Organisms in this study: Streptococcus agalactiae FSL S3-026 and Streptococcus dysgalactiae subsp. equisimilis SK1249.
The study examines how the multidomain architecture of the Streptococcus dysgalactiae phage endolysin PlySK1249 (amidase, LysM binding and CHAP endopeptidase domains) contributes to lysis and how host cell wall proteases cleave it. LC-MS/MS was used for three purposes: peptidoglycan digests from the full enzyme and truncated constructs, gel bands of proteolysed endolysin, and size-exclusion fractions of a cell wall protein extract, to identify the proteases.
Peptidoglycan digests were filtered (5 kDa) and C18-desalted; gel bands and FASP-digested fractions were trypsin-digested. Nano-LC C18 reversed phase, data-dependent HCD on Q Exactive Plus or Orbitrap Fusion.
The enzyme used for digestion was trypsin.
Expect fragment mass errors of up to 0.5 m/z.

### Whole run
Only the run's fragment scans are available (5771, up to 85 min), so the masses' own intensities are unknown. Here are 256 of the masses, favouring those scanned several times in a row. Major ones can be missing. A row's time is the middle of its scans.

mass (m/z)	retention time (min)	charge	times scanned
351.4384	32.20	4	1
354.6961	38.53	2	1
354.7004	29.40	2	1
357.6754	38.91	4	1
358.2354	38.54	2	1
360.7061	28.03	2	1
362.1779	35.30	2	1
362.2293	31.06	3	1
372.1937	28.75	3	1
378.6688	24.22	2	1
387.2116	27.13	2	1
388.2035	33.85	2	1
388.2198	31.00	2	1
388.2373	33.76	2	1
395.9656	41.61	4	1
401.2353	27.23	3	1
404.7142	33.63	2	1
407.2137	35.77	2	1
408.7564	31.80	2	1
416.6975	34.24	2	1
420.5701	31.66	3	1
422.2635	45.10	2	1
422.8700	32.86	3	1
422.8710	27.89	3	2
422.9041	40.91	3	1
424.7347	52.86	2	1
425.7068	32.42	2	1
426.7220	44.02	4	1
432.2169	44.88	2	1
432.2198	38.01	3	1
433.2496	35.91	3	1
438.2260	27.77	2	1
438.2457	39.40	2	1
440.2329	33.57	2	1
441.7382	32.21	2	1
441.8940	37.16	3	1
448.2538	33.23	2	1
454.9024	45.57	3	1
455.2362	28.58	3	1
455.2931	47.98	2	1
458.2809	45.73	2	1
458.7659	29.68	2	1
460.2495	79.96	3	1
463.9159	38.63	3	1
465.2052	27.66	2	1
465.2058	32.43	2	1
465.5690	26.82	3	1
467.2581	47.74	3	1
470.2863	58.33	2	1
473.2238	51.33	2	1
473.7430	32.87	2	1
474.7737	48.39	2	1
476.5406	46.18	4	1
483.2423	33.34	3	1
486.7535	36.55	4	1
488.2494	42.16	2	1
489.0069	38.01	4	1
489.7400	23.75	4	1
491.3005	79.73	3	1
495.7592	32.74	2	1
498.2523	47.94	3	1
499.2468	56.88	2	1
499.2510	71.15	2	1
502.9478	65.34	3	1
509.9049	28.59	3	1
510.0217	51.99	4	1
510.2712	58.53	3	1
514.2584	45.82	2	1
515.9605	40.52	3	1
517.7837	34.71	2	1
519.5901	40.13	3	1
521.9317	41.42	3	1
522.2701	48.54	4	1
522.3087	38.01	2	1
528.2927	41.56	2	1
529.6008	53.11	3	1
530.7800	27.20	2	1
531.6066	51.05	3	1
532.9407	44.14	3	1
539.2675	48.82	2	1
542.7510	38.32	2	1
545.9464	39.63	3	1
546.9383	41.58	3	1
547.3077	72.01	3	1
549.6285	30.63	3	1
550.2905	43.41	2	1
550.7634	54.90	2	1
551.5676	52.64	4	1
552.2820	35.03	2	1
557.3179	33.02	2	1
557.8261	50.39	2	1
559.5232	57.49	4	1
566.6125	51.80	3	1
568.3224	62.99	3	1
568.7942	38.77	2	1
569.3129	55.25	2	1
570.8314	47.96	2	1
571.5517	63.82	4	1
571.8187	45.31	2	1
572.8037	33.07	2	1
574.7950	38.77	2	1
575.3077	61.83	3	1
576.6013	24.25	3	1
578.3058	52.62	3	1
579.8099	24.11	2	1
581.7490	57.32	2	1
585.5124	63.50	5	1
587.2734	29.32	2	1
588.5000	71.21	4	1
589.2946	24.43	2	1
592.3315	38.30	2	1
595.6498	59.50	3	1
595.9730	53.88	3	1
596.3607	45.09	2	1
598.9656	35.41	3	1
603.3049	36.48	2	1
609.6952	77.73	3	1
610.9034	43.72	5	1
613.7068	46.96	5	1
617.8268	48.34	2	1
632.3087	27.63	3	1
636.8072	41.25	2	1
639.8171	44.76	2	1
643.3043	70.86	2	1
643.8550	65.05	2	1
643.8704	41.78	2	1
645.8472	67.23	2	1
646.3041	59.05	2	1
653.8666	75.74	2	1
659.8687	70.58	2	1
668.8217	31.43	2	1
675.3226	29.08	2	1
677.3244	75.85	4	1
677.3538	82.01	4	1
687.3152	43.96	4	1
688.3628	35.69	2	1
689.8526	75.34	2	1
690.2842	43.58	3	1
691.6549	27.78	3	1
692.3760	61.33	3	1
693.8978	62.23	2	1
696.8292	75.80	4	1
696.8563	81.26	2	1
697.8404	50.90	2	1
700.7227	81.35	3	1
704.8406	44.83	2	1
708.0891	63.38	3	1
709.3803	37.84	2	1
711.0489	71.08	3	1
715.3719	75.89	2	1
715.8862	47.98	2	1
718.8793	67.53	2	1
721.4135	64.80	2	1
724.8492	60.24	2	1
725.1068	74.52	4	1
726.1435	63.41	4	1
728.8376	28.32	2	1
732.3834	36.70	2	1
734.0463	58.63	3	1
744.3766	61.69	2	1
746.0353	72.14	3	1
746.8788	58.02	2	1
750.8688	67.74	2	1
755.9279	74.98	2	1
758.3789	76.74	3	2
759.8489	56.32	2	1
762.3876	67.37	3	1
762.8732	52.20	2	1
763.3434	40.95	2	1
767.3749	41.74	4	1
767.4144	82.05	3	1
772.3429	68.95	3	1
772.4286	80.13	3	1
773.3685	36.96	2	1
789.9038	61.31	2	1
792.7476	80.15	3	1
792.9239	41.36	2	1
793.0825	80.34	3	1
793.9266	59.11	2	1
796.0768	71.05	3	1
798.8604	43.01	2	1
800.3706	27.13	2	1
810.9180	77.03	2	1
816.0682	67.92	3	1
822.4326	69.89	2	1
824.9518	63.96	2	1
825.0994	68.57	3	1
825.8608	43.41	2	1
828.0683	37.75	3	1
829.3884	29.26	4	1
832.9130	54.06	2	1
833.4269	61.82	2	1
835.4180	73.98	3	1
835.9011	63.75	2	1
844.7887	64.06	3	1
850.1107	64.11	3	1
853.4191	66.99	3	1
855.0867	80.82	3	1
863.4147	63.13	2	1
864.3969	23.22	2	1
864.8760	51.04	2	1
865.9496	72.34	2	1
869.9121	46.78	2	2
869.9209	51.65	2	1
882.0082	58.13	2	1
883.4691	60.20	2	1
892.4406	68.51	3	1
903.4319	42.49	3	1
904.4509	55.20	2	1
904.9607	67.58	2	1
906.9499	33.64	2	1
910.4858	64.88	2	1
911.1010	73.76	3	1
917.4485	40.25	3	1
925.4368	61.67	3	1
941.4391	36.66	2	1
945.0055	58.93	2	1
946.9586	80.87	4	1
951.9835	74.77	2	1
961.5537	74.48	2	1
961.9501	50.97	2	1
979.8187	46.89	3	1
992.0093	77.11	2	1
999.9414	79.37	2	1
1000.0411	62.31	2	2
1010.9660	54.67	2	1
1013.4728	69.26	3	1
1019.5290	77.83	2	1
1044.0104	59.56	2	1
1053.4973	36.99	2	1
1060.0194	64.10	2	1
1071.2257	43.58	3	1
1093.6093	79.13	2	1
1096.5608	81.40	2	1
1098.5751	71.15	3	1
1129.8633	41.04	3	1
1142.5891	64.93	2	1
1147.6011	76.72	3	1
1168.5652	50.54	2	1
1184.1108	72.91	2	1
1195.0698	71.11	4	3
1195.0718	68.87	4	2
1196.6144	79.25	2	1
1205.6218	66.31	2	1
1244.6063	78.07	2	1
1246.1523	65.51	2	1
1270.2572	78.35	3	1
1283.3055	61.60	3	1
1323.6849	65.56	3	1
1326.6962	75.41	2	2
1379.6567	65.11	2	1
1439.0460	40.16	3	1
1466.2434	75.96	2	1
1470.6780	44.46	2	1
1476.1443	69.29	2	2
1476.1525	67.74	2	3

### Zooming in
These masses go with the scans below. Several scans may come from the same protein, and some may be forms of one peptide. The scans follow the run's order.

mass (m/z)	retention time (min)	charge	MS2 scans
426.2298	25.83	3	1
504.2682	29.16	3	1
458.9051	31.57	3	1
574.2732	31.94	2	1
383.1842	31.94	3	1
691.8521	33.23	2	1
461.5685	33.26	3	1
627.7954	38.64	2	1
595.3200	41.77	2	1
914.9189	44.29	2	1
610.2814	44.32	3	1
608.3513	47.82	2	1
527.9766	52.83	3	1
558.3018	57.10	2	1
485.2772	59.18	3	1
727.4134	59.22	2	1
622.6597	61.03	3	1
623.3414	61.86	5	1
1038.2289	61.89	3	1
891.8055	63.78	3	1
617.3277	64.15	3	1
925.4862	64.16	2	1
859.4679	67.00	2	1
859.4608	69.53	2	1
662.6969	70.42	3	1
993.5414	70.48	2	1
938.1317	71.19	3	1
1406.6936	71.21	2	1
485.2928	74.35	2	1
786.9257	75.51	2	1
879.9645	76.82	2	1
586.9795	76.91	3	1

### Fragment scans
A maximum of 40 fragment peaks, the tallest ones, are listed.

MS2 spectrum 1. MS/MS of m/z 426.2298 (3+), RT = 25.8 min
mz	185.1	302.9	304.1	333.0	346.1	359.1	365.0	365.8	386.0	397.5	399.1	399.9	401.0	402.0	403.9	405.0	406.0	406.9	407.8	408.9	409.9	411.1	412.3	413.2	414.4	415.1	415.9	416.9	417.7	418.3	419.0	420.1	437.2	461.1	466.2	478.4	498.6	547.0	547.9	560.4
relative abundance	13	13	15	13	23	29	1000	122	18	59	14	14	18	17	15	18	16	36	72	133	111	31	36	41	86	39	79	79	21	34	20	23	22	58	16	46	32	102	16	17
Marked peaks:
- 346.1: y3 +GNR
- 461.1: y4 +D
- 414.4: y8^2
- 478.4: y9^2 +K
- 547.0: y10^2 +H
- 365.0: y10^3
- 408.9: b8^2
Suggested sequence: SPHKPGIVDGNR 0.99
Source protein: Phage protein (NCTC9828_01438, A0AB74H5K4)

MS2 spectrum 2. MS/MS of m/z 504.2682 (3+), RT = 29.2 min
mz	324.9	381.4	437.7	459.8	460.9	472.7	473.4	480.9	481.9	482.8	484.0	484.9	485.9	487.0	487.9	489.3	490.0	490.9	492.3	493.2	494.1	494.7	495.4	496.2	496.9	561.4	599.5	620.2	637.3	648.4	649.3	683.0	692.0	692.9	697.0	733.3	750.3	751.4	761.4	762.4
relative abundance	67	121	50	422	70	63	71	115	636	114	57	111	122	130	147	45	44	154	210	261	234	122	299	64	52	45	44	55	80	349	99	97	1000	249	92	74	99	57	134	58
Marked peaks:
- 561.4: y5
- 324.9: y6^2 +S
- 761.4: y7 +I
- 381.4: y7^2
- 437.7: y8^2 +L
- 692.0: y13^2
- 637.3: b6
- 750.3: b7 +L
- 648.4: y6 or y12^2
- 683.0: b13^2 or y13-H2O^2
- 751.4: b7 13C
- 762.4: y7 13C
Suggested sequence: KSGNSYLISNDGKK 0.99
Source protein: TcaA 4th domain-containing protein (QP229_05620, A0AAW3HR16)

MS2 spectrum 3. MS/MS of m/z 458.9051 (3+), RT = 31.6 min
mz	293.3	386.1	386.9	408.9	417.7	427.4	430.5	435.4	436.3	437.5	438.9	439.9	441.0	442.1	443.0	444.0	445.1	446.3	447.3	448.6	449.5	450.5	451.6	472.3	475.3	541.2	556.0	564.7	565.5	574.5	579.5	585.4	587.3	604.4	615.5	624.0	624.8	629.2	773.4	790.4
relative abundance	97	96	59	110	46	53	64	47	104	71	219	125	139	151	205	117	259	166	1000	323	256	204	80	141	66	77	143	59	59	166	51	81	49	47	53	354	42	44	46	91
Marked peaks:
- 472.3: y4
- 585.4: y5 +I
- 293.3: y5^2
- 386.1: y7^2 +GE
- 574.5: y10^2 +FND
- 624.0: y11^2 +V
- 604.4: b5
- 790.4: b7 +GE
- 587.3: b5-NH3
- 773.4: b7-NH3
Suggested sequence: KVFNDGEITSHK 0.99
Source protein: TcaA 4th domain-containing protein (QP229_05620, A0AAW3HR16)

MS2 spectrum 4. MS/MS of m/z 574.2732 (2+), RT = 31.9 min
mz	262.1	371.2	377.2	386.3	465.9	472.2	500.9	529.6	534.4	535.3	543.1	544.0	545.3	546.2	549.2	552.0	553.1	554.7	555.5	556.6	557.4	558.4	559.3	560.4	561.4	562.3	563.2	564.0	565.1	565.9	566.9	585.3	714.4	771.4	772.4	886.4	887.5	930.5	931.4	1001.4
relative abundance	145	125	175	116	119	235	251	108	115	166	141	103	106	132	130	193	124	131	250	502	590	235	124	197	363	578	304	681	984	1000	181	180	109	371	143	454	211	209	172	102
Against scan 3, this peptide measures about 227.16 Da lighter. The peaks in common include scan 3's y4, y5 and y7^2. Shifted by that mass: scan 3's b5 to 377.2 (b3 here).
Marked peaks:
- 371.2: y3 +SHK
- 472.2: y4 +T
- 585.3: y5 +I
- 714.4: y6 +E
- 771.4: y7 +G
- 386.3: y7^2
- 886.4: y8 +D
- 500.9: y9^2 +N
- 262.1: b2 +FN
- 377.2: b3 +D
- 1001.4: b9
- 545.3: b5-H2O
- 546.2: b5-NH3
- 565.1: precursor-H2O^2
- 772.4: y7 13C
- 887.5: y8 13C
Suggested sequence: FNDGEITSHK 0.99
Source protein: TcaA 4th domain-containing protein (QP229_05620, A0AAW3HR16)

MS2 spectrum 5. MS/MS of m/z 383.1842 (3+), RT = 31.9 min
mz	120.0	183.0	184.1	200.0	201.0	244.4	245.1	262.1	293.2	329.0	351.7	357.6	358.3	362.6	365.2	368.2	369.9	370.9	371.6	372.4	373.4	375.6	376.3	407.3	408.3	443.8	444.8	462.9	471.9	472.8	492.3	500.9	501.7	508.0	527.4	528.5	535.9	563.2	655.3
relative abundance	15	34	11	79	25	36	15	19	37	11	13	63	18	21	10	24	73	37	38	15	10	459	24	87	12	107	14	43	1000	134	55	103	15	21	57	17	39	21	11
Relative to scan 3, this peptide measures about 227.16 Da lighter. Recurring here: that scan's y4 and y5^2. Moved by the same mass: that scan's b7 to 563.2 (b5 here).
Marked peaks:
- 471.9: y4
- 293.2: y5^2 +I
- 357.6: y6^2 +E
- 443.8: y8^2 +DG
- 500.9: y9^2 +N
- 563.2: b5
- 472.8: y4 13C
Suggested sequence: FNDGEITSHK 0.99
Source protein: TcaA 4th domain-containing protein (QP229_05620, A0AAW3HR16)

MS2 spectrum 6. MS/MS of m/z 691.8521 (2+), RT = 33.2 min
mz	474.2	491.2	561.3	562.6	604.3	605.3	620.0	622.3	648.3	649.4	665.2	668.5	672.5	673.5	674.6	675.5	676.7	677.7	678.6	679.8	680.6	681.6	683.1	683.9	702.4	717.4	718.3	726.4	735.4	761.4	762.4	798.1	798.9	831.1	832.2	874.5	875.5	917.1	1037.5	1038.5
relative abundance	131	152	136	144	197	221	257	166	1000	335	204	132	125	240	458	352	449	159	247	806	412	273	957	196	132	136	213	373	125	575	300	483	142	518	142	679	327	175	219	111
Against scan 2, the neutral mass is about 128.09 Da lighter. The peaks in common include that scan's y5 and y7. Shifted by that mass: scan 2's b7 to 622.3 (b6 here).
Marked peaks:
- 561.3: y5
- 648.3: y6 +S
- 761.4: y7 +I
- 874.5: y8 +L
- 1037.5: y9 +Y
- 620.0: y11^2 +NS
- 622.3: b6
- 735.4: b7 +I
- 491.2: b5-H2O
- 604.3: b6-H2O
- 605.3: b6-NH3
- 717.4: b7-H2O
- 718.3: b7-NH3
- 683.1: precursor-H2O^2
- 649.4: y6 13C
- 762.4: y7 13C
- 875.5: y8 13C
- 1038.5: y9 13C
Suggested sequence: SGNSYLISNDGKK 0.99
Source protein: TcaA 4th domain-containing protein (QP229_05620, A0AAW3HR16)

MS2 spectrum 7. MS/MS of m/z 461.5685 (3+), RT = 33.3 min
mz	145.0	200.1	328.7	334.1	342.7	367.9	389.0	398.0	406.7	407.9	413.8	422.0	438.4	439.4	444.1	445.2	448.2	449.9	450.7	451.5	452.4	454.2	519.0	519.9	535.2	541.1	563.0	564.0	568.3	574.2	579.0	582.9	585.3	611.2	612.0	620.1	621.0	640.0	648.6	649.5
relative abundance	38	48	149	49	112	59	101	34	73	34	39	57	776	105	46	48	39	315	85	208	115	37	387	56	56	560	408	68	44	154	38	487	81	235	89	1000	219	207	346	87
Marked peaks:
- 519.0: y9^2
- 563.0: y10^2 +S
- 620.1: y11^2 +N
- 648.6: y12^2 +G
- 145.0: b2 +SG
Suggested sequence: SGNSYLISNDGKK 0.90
Source protein: TcaA 4th domain-containing protein (QP229_05620, A0AAW3HR16)

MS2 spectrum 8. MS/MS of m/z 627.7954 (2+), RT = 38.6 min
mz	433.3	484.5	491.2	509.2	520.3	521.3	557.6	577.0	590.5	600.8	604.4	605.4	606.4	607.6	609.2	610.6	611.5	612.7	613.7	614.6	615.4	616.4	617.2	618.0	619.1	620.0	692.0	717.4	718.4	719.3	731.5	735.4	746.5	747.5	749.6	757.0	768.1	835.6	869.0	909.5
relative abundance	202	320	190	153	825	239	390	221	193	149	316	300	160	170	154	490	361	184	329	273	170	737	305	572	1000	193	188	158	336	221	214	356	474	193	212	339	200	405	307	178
Relative to scan 6, the neutral mass is about 128.11 Da lighter. Shared peaks include scan 6's b7. Shifted by that mass: that scan's y5 to 433.3 (y4 here), y6 to 520.3 (y5 here), y8 to 746.5 (y7 here), y9 to 909.5 (y8 here).
Marked peaks:
- 433.3: y4
- 520.3: y5 +S
- 746.5: y7 +LI
- 909.5: y8 +Y
- 509.2: b5
- 735.4: b7 +LI
- 491.2: b5-H2O
- 717.4: b7-H2O
- 619.1: precursor-H2O^2
- 521.3: y5 13C
- 747.5: y7 13C
Suggested sequence: SGNSYLISNDGK 0.90
Source protein: TcaA 4th domain-containing protein (QP229_05620, A0AAW3HR16)

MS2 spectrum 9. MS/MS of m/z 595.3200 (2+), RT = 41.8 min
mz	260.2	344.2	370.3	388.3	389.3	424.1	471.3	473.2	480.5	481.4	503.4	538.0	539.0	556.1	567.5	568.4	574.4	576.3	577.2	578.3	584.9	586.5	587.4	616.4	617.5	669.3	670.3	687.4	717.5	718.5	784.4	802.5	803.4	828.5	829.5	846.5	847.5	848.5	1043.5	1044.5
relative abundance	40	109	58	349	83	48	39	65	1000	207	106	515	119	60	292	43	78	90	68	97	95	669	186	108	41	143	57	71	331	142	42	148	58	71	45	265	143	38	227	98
Marked peaks:
- 260.2: y2 +IK
- 388.3: y3 +K
- 503.4: y4 +D
- 616.4: y5 +I
- 717.5: y6 +T
- 846.5: y7 +E
- 480.5: y8^2 +I
- 538.0: y9^2 +D
- 344.2: b3 +DDI
- 473.2: b4 +E
- 574.4: b5 +T
- 687.4: b6 +I
- 802.5: b7 +D
- 1043.5: b9 +KI
- 370.3: y3-H2O
- 828.5: y7-H2O
- 669.3: b6-H2O
- 784.4: b7-H2O
- 586.5: precursor-H2O^2
- 389.3: y3 13C
- 617.5: y5 13C
- 670.3: b6-H2O 13C
- 718.5: y6 13C
- 803.4: b7 13C
- 847.5: y7 13C
- 1044.5: b9 13C
Suggested sequence: DDIETIDKIK 0.99
Source protein: Phage protein (NCTC9828_01438, A0AB74H5K4)

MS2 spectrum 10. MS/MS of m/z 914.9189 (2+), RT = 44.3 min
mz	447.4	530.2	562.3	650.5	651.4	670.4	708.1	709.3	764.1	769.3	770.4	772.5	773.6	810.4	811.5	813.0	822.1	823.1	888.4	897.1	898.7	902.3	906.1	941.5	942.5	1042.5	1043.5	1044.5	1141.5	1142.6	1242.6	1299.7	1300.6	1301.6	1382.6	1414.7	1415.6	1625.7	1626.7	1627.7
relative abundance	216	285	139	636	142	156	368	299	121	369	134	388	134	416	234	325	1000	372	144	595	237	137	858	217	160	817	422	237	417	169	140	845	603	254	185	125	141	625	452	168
Marked peaks:
- 447.4: y4
- 562.3: y5 +D
- 810.4: y7 +TF
- 941.5: y8 +M
- 1042.5: y9 +T
- 1141.5: y10 +V
- 1242.6: y11 +T
- 1299.7: y12 +G
- 650.5: y12^2
- 1414.7: y13 +D
- 708.1: y13^2
- 772.5: y14^2 +E
- 822.1: y15^2 +V
- 530.2: b5
- 888.4: b9
- 1382.6: b13
- 1625.7: b15 +KD
- 670.4: b7-H2O
- 769.3: b8-H2O
- 906.1: precursor-H2O^2
- 770.4: b8-H2O 13C
- 811.5: y7 13C
- 942.5: y8 13C
- 1043.5: y9 13C
- 1142.6: y10 13C
- 1300.6: y12 13C
- 1626.7: b15 13C
Suggested sequence: GEVEDGTVTMTFDKDGK 0.99
Source protein: TcaA 4th domain-containing protein (QP229_05620, A0AAW3HR16)

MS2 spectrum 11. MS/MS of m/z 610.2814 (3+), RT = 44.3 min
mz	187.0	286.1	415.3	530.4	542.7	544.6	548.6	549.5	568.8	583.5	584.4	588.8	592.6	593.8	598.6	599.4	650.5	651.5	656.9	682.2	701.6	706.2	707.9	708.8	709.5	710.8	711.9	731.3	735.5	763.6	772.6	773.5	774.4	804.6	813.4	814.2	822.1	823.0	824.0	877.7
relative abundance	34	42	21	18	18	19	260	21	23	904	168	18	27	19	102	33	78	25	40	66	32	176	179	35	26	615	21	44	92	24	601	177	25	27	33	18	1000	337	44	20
The same neutral mass as scan 10, at another charge and at about the same time. Recurring here: that scan's y12^2, y13^2, y14^2 and y15^2.
Marked peaks:
- 709.5: y6
- 650.5: y12^2
- 707.9: y13^2 +D
- 772.6: y14^2 +E
- 822.1: y15^2 +V
- 548.6: y15^3
- 286.1: b3 +GEV
- 415.3: b4 +E
Suggested sequence: GEVEDGTVTMTFDKDGK 0.90
Source protein: TcaA 4th domain-containing protein (QP229_05620, A0AAW3HR16)

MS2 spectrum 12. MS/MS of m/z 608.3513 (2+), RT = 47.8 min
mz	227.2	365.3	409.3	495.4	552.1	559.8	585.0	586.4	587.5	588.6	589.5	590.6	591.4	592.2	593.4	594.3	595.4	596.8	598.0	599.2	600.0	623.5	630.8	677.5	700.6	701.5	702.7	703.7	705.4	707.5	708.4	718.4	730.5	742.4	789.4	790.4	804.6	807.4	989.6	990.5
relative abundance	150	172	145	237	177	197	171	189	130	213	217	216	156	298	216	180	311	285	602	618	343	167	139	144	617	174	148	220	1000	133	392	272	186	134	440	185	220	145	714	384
Marked peaks:
- 718.4: y6
- 789.4: y7 +A
- 989.6: y9 +SI
- 495.4: y9^2
- 552.1: y10^2 +I
- 227.2: b2 +LI
- 586.4: y5-NH3
- 409.3: b4-H2O
- 595.4: b6-H2O
- 599.2: precursor-H2O^2
- 790.4: y7 13C
- 990.5: y9 13C
Suggested sequence: LISIADNQTIK 0.90
Source protein: TcaA 4th domain-containing protein (QP229_05620, A0AAW3HR16)

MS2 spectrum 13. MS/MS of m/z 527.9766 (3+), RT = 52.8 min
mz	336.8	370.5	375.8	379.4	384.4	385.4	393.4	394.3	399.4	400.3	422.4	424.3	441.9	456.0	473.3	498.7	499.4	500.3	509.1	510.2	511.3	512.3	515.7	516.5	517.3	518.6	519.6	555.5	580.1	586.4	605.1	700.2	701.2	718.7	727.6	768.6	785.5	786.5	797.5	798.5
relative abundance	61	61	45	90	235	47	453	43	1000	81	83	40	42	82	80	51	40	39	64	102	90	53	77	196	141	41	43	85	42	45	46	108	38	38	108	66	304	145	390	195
Marked peaks:
- 473.3: y4
- 586.4: y5 +I
- 700.2: y6 +N
- 797.5: y7 +P
- 399.4: y7^2
- 456.0: y8^2 +I
- 580.1: y10^2 +FT
- 727.6: y13^2 +ASH
- 424.3: b4
- 785.5: b7 +FTI
- 393.4: b7^2
- 441.9: b8^2 +P
- 555.5: b10^2 +NI
- 384.4: b7-H2O^2
- 701.2: y6 13C
- 786.5: b7 13C
- 798.5: y7 13C
Suggested sequence: KASHFTIPNIVLNK 0.99
Source protein: TcaA 4th domain-containing protein (QP229_05620, A0AAW3HR16)

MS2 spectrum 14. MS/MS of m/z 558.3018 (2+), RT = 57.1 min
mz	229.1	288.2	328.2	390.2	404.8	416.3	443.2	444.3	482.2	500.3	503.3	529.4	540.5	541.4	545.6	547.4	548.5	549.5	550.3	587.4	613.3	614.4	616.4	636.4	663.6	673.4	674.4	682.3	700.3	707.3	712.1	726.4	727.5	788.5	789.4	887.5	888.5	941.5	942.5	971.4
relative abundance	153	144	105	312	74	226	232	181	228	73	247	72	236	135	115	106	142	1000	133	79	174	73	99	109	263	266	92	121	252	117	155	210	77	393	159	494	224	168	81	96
Marked peaks:
- 390.2: y3 +NEK
- 503.3: y4 +L
- 616.4: y5 +L
- 673.4: y6 +G
- 788.5: y7 +D
- 887.5: y8 +V
- 229.1: b2 +LD
- 328.2: b3 +V
- 443.2: b4 +D
- 500.3: b5 +G
- 613.3: b6 +L
- 726.4: b7 +L
- 482.2: b5-H2O
- 941.5: a9
- 549.5: precursor-H2O^2
- 614.4: b6 13C
- 674.4: y6 13C
- 727.5: b7 13C
- 789.4: y7 13C
- 888.5: y8 13C
Suggested sequence: LDVDGLLNEK 0.99
Source protein: TcaA 4th domain-containing protein (QP229_05620, A0AAW3HR16)

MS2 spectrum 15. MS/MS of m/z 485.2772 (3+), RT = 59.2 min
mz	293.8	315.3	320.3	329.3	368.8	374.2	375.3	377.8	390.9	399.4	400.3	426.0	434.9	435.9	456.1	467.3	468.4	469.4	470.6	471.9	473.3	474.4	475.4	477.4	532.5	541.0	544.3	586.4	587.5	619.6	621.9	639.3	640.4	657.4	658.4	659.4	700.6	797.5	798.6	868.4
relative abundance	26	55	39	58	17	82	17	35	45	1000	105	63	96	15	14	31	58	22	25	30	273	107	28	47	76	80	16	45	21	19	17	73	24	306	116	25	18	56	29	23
Relative to scan 13, the neutral mass is about 128.10 Da lighter. The peaks in common include scan 13's y4, y5, y7 and y7^2. Moved by the same mass, divided by the ion's charge: scan 13's b7 to 657.4 (b6 here), b7^2 to 329.3 (b6^2 here), b8^2 to 377.8 (b7^2 here).
Marked peaks:
- 374.2: y3 +LNK
- 473.3: y4 +V
- 586.4: y5 +I
- 293.8: y5^2
- 797.5: y7 +PN
- 399.4: y7^2
- 544.3: b5
- 657.4: b6 +I
- 329.3: b6^2
- 377.8: b7^2 +P
- 868.4: b8 +N
- 434.9: b8^2
- 541.0: b10^2 +IV
- 375.3: y3 13C
- 474.4: y4 13C
- 587.5: y5 13C
- 658.4: b6 13C
- 798.6: y7 13C
Suggested sequence: ASHFTIPNIVLNK 0.99
Source protein: TcaA 4th domain-containing protein (QP229_05620, A0AAW3HR16)

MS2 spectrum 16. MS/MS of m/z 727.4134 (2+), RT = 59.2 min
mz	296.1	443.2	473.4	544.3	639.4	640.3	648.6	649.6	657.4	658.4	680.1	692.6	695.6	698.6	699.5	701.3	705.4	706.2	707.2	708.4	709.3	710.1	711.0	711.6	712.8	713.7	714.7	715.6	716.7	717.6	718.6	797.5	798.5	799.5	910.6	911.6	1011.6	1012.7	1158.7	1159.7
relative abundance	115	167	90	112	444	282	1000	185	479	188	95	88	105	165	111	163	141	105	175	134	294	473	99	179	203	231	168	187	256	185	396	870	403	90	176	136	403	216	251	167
The same neutral mass as scan 15, in a different charge state and at about the same time. Shared peaks include that scan's b5, b6, y4 and y7.
Marked peaks:
- 473.4: y4
- 797.5: y7 +PNI
- 910.6: y8 +I
- 1011.6: y9 +T
- 1158.7: y10 +F
- 648.6: y11^2 +H
- 296.1: b3 +ASH
- 443.2: b4 +F
- 544.3: b5 +T
- 657.4: b6 +I
- 639.4: b6-H2O
- 718.6: precursor-H2O^2
- 658.4: b6 13C
- 798.5: y7 13C
- 1012.7: y9 13C
- 1159.7: y10 13C
Suggested sequence: ASHFTIPNIVLNK 0.99
Source protein: TcaA 4th domain-containing protein (QP229_05620, A0AAW3HR16)

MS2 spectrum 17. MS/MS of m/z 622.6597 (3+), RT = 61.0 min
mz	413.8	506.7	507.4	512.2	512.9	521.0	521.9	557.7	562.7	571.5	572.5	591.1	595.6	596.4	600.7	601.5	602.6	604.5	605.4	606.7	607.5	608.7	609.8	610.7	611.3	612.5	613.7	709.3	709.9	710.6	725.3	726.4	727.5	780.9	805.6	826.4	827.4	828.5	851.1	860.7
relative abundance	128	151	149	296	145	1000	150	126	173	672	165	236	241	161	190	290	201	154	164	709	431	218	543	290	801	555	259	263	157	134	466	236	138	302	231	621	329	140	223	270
Marked peaks:
- 725.3: y6
- 826.4: y7 +T
- 521.0: b9^2
- 571.5: b10^2 +T
- 860.7: b15^2
- 726.4: y6 13C
- 827.4: y7 13C
Suggested sequence: TYGHIIQNLTGNFIM[+15.9949]K 0.90
Source protein: TcaA 4th domain-containing protein (QP229_05620, A0AAW3HR16)

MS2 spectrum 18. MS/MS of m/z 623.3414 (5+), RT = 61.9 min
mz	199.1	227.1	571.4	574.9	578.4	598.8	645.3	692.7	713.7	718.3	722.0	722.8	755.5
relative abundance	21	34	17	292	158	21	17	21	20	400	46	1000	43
Marked peaks:
- 692.7: y18^3
- 755.5: y20^3 +TS
- 227.1: b2 +II
- 713.7: b13^2
- 199.1: a2
Suggested sequence: IIPVIWQTSSDGEFDYHKPLLSKPLTK 0.60 or something unlisted 0.40
Source protein: TcaA 4th domain-containing protein (QP229_05620, A0AAW3HR16), if the peptide is right

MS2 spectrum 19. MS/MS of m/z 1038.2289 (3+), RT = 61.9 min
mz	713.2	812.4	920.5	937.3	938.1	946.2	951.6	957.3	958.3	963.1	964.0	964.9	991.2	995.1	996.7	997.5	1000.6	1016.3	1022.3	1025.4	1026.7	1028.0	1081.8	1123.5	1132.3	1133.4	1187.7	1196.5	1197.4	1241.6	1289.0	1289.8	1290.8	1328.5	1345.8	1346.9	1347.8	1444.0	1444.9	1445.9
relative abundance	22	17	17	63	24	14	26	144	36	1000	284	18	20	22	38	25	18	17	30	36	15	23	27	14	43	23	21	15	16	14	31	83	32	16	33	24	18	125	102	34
Marked peaks:
- 996.7: y9
- 713.2: y12^2 +YHK
- 937.3: y16^2
- 1081.8: y19^2 +SSD
- 1132.3: y20^2 +T
- 1289.0: y22^2 +WQ
- 1345.8: y23^2 +I
- 1444.0: y25^2 +PV
- 963.1: y25^3
- 951.6: b8
- 997.5: y9 13C
Suggested sequence: IIPVIWQTSSDGEFDYHKPLLSKPLTK 0.90
Source protein: TcaA 4th domain-containing protein (QP229_05620, A0AAW3HR16)

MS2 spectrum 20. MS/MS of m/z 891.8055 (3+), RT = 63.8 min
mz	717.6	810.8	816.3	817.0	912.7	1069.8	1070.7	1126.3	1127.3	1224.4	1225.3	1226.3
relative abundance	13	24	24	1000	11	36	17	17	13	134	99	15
Marked peaks:
- 1069.8: y18^2
- 1224.4: y21^2 +PVI
Suggested sequence: IIPVIWQTSSDGEFDYHKPLLSK 0.60 or something unlisted 0.40
Source protein: TcaA 4th domain-containing protein (QP229_05620, A0AAW3HR16), if the peptide is right

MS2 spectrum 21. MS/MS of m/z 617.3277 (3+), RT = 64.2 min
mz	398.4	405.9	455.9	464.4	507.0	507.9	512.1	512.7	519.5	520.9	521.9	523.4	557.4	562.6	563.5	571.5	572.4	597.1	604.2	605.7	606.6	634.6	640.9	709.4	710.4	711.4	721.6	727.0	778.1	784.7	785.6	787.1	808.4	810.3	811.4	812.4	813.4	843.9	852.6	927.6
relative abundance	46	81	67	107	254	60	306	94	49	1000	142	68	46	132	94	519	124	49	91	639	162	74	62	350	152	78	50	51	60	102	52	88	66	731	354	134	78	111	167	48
Compared with scan 17, this peptide measures about 16.00 Da lighter. The peaks in common include that scan's b9^2 and b10^2. Moved by the same mass, divided by the ion's charge: scan 17's b15^2 to 852.6, y6 to 709.4, y7 to 810.3.
Marked peaks:
- 709.4: y6
- 810.3: y7 +T
- 405.9: y7^2
- 519.5: y9^2 +NL
- 927.6: b8
- 464.4: b8^2
- 520.9: b9^2 +L
- 571.5: b10^2 +T
- 787.1: b14^2
- 852.6: b15^2 +M
- 562.6: b10-H2O^2 or b10-NH3^2
- 843.9: b15-NH3^2 or b15-H2O^2
- 710.4: y6 13C
- 811.4: y7 13C
Suggested sequence: TYGHIIQNLTGNFIMK 0.90
Source protein: TcaA 4th domain-containing protein (QP229_05620, A0AAW3HR16)

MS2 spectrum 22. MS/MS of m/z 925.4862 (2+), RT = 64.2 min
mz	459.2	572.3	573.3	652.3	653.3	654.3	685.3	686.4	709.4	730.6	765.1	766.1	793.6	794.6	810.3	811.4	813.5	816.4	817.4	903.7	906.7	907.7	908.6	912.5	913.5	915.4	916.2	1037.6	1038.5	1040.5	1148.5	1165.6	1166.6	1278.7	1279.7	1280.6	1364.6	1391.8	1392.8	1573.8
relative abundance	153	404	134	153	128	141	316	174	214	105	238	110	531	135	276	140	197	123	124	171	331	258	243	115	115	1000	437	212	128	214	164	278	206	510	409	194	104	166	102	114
Marked peaks:
- 652.3: y5
- 709.4: y6 +G
- 810.3: y7 +T
- 1037.6: y9 +NL
- 1165.6: y10 +Q
- 1278.7: y11 +I
- 1391.8: y12 +I
- 765.1: y13^2 +H
- 793.6: y14^2 +G
- 459.2: b4
- 572.3: b5 +I
- 685.3: b6 +I
- 813.5: b7 +Q
- 1040.5: b9 +NL
- 730.6: b13^2
- 1148.5: y10-NH3
- 573.3: b5 13C
- 686.4: b6 13C
- 811.4: y7 13C
- 1038.5: y9 13C
- 1166.6: y10 13C
- 1279.7: y11 13C
- 1392.8: y12 13C
Suggested sequence: TYGHIIQNLTGNFIMK 0.99
Source protein: TcaA 4th domain-containing protein (QP229_05620, A0AAW3HR16)

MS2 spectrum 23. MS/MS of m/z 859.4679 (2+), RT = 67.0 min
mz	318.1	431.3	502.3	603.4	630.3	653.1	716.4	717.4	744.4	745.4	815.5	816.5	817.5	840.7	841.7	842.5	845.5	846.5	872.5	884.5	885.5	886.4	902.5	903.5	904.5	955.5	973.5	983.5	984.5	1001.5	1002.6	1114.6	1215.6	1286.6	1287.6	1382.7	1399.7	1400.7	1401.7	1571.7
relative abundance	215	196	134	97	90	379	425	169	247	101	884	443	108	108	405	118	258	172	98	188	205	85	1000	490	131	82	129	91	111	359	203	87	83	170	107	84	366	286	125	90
Marked peaks:
- 502.3: y4
- 630.3: y6 +GA
- 745.4: y7 +D
- 903.5: y9 +TG
- 431.3: b4
- 744.4: b7 +LTV
- 815.5: b8 +A
- 973.5: b10 +TG
- 1571.7: b16
- 885.5: y9-H2O
- 955.5: b10-H2O
- 716.4: a7
- 816.5: b8 13C
- 904.5: y9 13C
Suggested sequence: TKNSLTVATGDGAIELK 0.90 or GLAVDFIVGTNQALGNK at M+1 0.05
The fragments do not clearly separate these candidates.
Source protein: Methionyl-tRNA formyltransferase (fmt, P64137)

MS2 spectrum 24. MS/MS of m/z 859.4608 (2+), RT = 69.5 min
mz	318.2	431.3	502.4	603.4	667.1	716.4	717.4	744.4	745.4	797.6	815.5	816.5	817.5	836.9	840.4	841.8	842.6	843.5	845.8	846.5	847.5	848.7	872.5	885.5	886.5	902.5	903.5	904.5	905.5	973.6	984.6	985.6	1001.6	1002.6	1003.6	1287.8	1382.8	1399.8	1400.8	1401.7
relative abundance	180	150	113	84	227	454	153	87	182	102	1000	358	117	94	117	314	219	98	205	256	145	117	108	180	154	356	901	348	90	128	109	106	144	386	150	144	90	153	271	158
Marked peaks:
- 502.4: y4
- 745.4: y7 +DGA
- 903.5: y9 +TG
- 1287.8: y13
- 431.3: b4
- 744.4: b7 +LTV
- 815.5: b8 +A
- 973.6: b10 +TG
- 885.5: y9-H2O
- 716.4: a7
- 816.5: b8 13C
- 904.5: y9 13C
Suggested sequence: TKNSLTVATGDGAIELK 0.50 or TKNSLTAVTGDGAIELK 0.35 or something unlisted 0.15
The peaks leave doubt about the order of one residue pair.
Source protein: Methionyl-tRNA formyltransferase (fmt, P64137), if the peptide is right

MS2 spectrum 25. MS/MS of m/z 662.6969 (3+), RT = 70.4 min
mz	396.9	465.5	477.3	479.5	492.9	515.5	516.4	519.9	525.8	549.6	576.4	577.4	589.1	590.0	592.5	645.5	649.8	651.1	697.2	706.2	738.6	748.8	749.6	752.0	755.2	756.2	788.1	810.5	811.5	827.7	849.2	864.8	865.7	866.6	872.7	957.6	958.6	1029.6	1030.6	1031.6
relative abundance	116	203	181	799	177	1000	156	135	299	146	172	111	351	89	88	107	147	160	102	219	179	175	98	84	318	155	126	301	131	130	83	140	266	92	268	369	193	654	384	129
Marked peaks:
- 477.3: y4
- 576.4: y5 +V
- 1029.6: y9
- 515.5: y9^2
- 589.1: y10^2 +F
- 645.5: y11^2 +I
- 738.6: y13^2 +VS
- 810.5: b8
- 957.6: b9 +F
- 479.5: b9^2
- 592.5: b11^2 +PE
- 706.2: b13^2 +NL
- 755.2: b14^2 +V
- 827.7: b16^2 +GS
- 811.5: b8 13C
- 958.6: b9 13C
- 1030.6: y9 13C
Suggested sequence: VKADPVSIFPENLVGSWK 0.99
Source protein: TcaA 4th domain-containing protein (QP229_05620, A0AAW3HR16)

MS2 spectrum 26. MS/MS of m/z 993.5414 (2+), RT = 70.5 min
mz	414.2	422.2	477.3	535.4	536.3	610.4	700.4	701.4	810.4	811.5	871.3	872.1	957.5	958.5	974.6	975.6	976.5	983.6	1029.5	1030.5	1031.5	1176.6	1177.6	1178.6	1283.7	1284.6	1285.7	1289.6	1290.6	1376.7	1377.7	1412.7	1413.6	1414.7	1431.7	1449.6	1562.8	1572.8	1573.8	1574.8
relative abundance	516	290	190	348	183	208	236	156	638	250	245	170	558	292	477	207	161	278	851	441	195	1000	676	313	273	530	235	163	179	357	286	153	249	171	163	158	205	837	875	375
The same neutral mass as scan 25, in a different charge state and at about the same time. The peaks in common include scan 25's b8, b9, y4 and y9.
Marked peaks:
- 477.3: y4
- 1029.5: y9
- 1176.6: y10 +F
- 1289.6: y11 +I
- 1376.7: y12 +S
- 1572.8: y14 +PV
- 414.2: b4
- 610.4: b6 +PV
- 810.4: b8 +SI
- 957.5: b9 +F
- 811.5: b8 13C
- 958.5: b9 13C
- 1030.5: y9 13C
- 1177.6: y10 13C
- 1377.7: y12 13C
- 1573.8: y14 13C
Suggested sequence: VKADPVSIFPENLVGSWK 0.90
Source protein: TcaA 4th domain-containing protein (QP229_05620, A0AAW3HR16)

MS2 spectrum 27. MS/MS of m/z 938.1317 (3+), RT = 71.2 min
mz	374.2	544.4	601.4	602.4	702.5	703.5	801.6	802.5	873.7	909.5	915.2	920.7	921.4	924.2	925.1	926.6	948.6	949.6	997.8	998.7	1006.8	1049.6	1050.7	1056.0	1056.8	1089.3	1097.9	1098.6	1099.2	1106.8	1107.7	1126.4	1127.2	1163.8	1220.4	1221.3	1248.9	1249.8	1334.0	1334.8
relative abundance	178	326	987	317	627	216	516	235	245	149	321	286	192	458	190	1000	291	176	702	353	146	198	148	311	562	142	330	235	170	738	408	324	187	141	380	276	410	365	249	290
Marked peaks:
- 374.2: y4
- 544.4: y6 +GI
- 601.4: y7 +G
- 702.5: y8 +T
- 801.6: y9 +V
- 948.6: y10 +F
- 1049.6: y11 +T
- 909.5: b8
- 1006.8: b18^2
- 1056.0: b19^2 +V
- 1106.8: b20^2 +T
- 1163.8: b22^2 +GG
- 1220.4: b23^2 +I
- 1248.9: b24^2 +G
- 1334.0: b26^2 +GL
- 873.7: b16-H2O^2
- 924.2: b17-H2O^2
- 997.8: b18-H2O^2
- 1097.9: y21^2 or b20-H2O^2
- 602.4: y7 13C
- 703.5: y8 13C
- 802.5: y9 13C
- 949.6: y10 13C
- 1050.7: y11 13C
Suggested sequence: GNGLYLYQYESGTDTTTFVTGGIGGLK 0.90
Source protein: TcaA 4th domain-containing protein (QP229_05620, A0AAW3HR16)

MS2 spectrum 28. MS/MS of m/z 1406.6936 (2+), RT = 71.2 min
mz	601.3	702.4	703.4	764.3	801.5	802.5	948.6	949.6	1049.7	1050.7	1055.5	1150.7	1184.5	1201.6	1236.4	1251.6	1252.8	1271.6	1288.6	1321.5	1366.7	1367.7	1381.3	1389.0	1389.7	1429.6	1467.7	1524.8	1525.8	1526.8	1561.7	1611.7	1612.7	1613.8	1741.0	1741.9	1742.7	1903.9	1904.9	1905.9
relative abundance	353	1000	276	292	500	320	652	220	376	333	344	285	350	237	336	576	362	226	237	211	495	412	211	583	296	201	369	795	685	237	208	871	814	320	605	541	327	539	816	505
Same neutral mass as scan 27, in a different charge state and at about the same time. Shared peaks include scan 27's y7, y8, y9, y10 and y11.
Marked peaks:
- 601.3: y7
- 702.4: y8 +T
- 801.5: y9 +V
- 948.6: y10 +F
- 1049.7: y11 +T
- 1150.7: y12 +T
- 1251.6: y13 +T
- 1366.7: y14 +D
- 1467.7: y15 +T
- 1524.8: y16 +G
- 1611.7: y17 +S
- 1741.0: y18 +E
- 1903.9: y19 +Y
- 1236.4: y23^2
- 1321.5: y25^2 +GL
- 1201.6: b10
- 1288.6: b11 +S
- 1561.7: b14 +GTD
- 764.3: b7-NH3
- 1055.5: b9-NH3
- 1184.5: b10-NH3
- 1271.6: b11-NH3
- 1429.6: b13-NH3
- 703.4: y8 13C
- 802.5: y9 13C
- 949.6: y10 13C
- 1252.8: y13 13C
- 1367.7: y14 13C
- 1525.8: y16 13C
- 1612.7: y17 13C
- 1741.9: y18 13C
Suggested sequence: GNGLYLYQYESGTDTTTFVTGGIGGLK 0.99
Source protein: TcaA 4th domain-containing protein (QP229_05620, A0AAW3HR16)

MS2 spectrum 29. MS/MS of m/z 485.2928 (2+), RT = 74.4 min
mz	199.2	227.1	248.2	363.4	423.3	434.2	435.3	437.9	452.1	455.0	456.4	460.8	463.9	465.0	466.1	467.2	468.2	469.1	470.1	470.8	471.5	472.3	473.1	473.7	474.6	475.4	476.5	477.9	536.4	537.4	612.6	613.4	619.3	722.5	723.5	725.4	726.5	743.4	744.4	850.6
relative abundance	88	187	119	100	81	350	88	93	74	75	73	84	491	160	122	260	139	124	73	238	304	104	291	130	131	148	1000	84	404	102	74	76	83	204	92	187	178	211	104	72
Marked peaks:
- 248.2: y2 +QT
- 434.2: y3 +W
- 743.4: y6 +PVI
- 227.1: b2 +II
- 423.3: b4 +PV
- 536.4: b5 +I
- 722.5: b6 +W
- 850.6: b7 +Q
- 725.4: y6-H2O
- 199.2: a2
- 476.5: precursor-H2O^2
- 435.3: y3 13C
- 537.4: b5 13C
- 723.5: b6 13C
- 744.4: y6 13C
Suggested sequence: IIPVIWQT 0.98
Source protein: TcaA 4th domain-containing protein (QP229_05620, A0AAW3HR16)

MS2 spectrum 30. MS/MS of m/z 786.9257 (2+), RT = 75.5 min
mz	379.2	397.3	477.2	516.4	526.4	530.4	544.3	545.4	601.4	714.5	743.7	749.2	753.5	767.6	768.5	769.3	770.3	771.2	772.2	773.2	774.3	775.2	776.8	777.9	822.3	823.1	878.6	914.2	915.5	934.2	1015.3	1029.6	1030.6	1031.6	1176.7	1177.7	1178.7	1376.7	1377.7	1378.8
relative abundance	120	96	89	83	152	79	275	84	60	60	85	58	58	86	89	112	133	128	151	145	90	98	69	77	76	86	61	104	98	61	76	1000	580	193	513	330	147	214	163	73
Compared with scan 26, the neutral mass is about 413.23 Da lighter. The peaks in common include scan 26's y4, y9, y10 and y12. Shifted by that mass: scan 26's b8 to 397.3 (b4 here), b9 to 544.3 (b5 here).
Marked peaks:
- 477.2: y4
- 1029.6: y9
- 1176.7: y10 +F
- 1376.7: y12 +SI
- 397.3: b4
- 544.3: b5 +F
- 770.3: b7 +PE
- 915.5: y8-NH3
- 379.2: b4-H2O
- 526.4: b5-H2O
- 516.4: a5
- 777.9: precursor-H2O^2
- 545.4: b5 13C
- 1030.6: y9 13C
- 1177.7: y10 13C
- 1377.7: y12 13C
Suggested sequence: PVSIFPENLVGSWK 0.90
Source protein: TcaA 4th domain-containing protein (QP229_05620, A0AAW3HR16)

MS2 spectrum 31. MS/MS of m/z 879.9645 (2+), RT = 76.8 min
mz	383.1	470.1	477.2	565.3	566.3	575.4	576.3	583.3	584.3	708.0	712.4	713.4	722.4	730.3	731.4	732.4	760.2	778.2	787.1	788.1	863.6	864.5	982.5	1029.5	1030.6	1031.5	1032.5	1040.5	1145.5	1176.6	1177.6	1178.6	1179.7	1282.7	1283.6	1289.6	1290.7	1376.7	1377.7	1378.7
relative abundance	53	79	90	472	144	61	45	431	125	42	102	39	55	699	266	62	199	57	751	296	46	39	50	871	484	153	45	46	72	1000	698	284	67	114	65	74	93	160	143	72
Relative to scan 30, the neutral mass is about 186.08 Da heavier. The peaks in common include that scan's y4, y9, y10 and y12. Shifted by that mass: that scan's b4 to 583.3 (b6 here), b5 to 730.3 (b7 here).
Marked peaks:
- 477.2: y4
- 1029.5: y9
- 1176.6: y10 +F
- 1289.6: y11 +I
- 1376.7: y12 +S
- 787.1: y14^2 +PV
- 383.1: b4
- 470.1: b5 +S
- 583.3: b6 +I
- 730.3: b7 +F
- 1282.7: b12
- 565.3: b6-H2O
- 712.4: b7-H2O
- 566.3: b6-H2O 13C
- 584.3: b6 13C
- 713.4: b7-H2O 13C
- 731.4: b7 13C
- 1030.6: y9 13C
- 1177.6: y10 13C
- 1283.6: b12 13C
- 1377.7: y12 13C
Suggested sequence: ADPVSIFPENLVGSWK 0.90
Source protein: TcaA 4th domain-containing protein (QP229_05620, A0AAW3HR16)

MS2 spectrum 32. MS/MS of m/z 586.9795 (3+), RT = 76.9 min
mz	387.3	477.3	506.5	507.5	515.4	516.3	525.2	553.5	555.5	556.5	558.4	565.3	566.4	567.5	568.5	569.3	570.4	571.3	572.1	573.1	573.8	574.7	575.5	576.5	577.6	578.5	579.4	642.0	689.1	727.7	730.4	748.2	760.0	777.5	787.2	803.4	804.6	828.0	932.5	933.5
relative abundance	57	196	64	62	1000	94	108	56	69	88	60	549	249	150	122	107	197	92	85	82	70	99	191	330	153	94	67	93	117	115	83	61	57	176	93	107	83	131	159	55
Same neutral mass as scan 31, in a different charge state and at about the same time. The peaks in common include scan 31's b7, y4 and y14^2.
Marked peaks:
- 477.3: y4
- 576.5: y5 +V
- 803.4: y7 +NL
- 932.5: y8 +E
- 515.4: y9^2 +P
- 689.1: y12^2 +SIF
- 787.2: y14^2 +PV
- 730.4: b7
- 642.0: b12^2
- 558.4: y5-H2O
- 565.3: b6-H2O
- 566.4: b6-H2O 13C
- 577.6: y5 13C
- 933.5: y8 13C
Suggested sequence: ADPVSIFPENLVGSWK 0.90
Source protein: TcaA 4th domain-containing protein (QP229_05620, A0AAW3HR16)

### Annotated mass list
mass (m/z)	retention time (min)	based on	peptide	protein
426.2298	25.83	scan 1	SPHKPGIVDGNR	Phage protein (A0AB74H5K4)
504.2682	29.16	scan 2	KSGNSYLISNDGKK	TcaA 4th domain-containing protein (A0AAW3HR16)
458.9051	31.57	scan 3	KVFNDGEITSHK	TcaA 4th domain-containing protein (A0AAW3HR16)
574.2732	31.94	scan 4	FNDGEITSHK	TcaA 4th domain-containing protein (A0AAW3HR16)
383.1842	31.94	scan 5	FNDGEITSHK	TcaA 4th domain-containing protein (A0AAW3HR16)
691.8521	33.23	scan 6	SGNSYLISNDGKK	TcaA 4th domain-containing protein (A0AAW3HR16)
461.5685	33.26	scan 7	SGNSYLISNDGKK	TcaA 4th domain-containing protein (A0AAW3HR16)
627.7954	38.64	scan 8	SGNSYLISNDGK	TcaA 4th domain-containing protein (A0AAW3HR16)
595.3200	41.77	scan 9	DDIETIDKIK	Phage protein (A0AB74H5K4)
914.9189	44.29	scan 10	GEVEDGTVTMTFDKDGK	TcaA 4th domain-containing protein (A0AAW3HR16)
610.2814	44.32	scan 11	GEVEDGTVTMTFDKDGK	TcaA 4th domain-containing protein (A0AAW3HR16)
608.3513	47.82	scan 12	LISIADNQTIK	TcaA 4th domain-containing protein (A0AAW3HR16)
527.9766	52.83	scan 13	KASHFTIPNIVLNK	TcaA 4th domain-containing protein (A0AAW3HR16)
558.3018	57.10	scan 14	LDVDGLLNEK	TcaA 4th domain-containing protein (A0AAW3HR16)
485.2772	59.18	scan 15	ASHFTIPNIVLNK	TcaA 4th domain-containing protein (A0AAW3HR16)
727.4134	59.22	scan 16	ASHFTIPNIVLNK	TcaA 4th domain-containing protein (A0AAW3HR16)
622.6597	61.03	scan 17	TYGHIIQNLTGNFIM[+15.9949]K	TcaA 4th domain-containing protein (A0AAW3HR16)
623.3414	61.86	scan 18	IIPVIWQTSSDGEFDYHKPLLSKPLTK (uncertain)	TcaA 4th domain-containing protein (A0AAW3HR16), if the peptide is right
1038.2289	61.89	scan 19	IIPVIWQTSSDGEFDYHKPLLSKPLTK	TcaA 4th domain-containing protein (A0AAW3HR16)
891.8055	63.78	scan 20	IIPVIWQTSSDGEFDYHKPLLSK (uncertain)	TcaA 4th domain-containing protein (A0AAW3HR16), if the peptide is right
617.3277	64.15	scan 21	TYGHIIQNLTGNFIMK	TcaA 4th domain-containing protein (A0AAW3HR16)
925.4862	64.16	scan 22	TYGHIIQNLTGNFIMK	TcaA 4th domain-containing protein (A0AAW3HR16)
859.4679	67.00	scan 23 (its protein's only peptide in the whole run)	TKNSLTVATGDGAIELK	fmt (rests on one peptide)
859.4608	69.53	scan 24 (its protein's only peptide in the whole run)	TKNSLTVATGDGAIELK (only a guess)	fmt, if the peptide is right (rests on one peptide)
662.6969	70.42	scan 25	VKADPVSIFPENLVGSWK	TcaA 4th domain-containing protein (A0AAW3HR16)
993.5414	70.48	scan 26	VKADPVSIFPENLVGSWK	TcaA 4th domain-containing protein (A0AAW3HR16)
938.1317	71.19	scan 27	GNGLYLYQYESGTDTTTFVTGGIGGLK	TcaA 4th domain-containing protein (A0AAW3HR16)
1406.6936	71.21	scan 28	GNGLYLYQYESGTDTTTFVTGGIGGLK	TcaA 4th domain-containing protein (A0AAW3HR16)
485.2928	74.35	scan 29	IIPVIWQT	TcaA 4th domain-containing protein (A0AAW3HR16)
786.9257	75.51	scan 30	PVSIFPENLVGSWK	TcaA 4th domain-containing protein (A0AAW3HR16)
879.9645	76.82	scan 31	ADPVSIFPENLVGSWK	TcaA 4th domain-containing protein (A0AAW3HR16)
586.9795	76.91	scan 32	ADPVSIFPENLVGSWK	TcaA 4th domain-containing protein (A0AAW3HR16)

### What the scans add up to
- Scans 1 and 9: 2 peptides of Phage protein (NCTC9828_01438, A0AB74H5K4). These scans cover residues 45-54 and 108-119 of its 187 residues.
- Scans 2, 3, 4, 5, 6, 7, 8, 10, 11, 12, 13, 14, 15, 16, 17, 19, 21, 22, 25, 26, 27, 28, 29, 30, 31 and 32: 17 peptides of TcaA 4th domain-containing protein (QP229_05620, A0AAW3HR16). These scans cover residues 243-254, 257-277, 333-346, 377-406, 417-451, 479-505 and 519-545 of its 546 residues. Scans 18 and 20 may belong here too.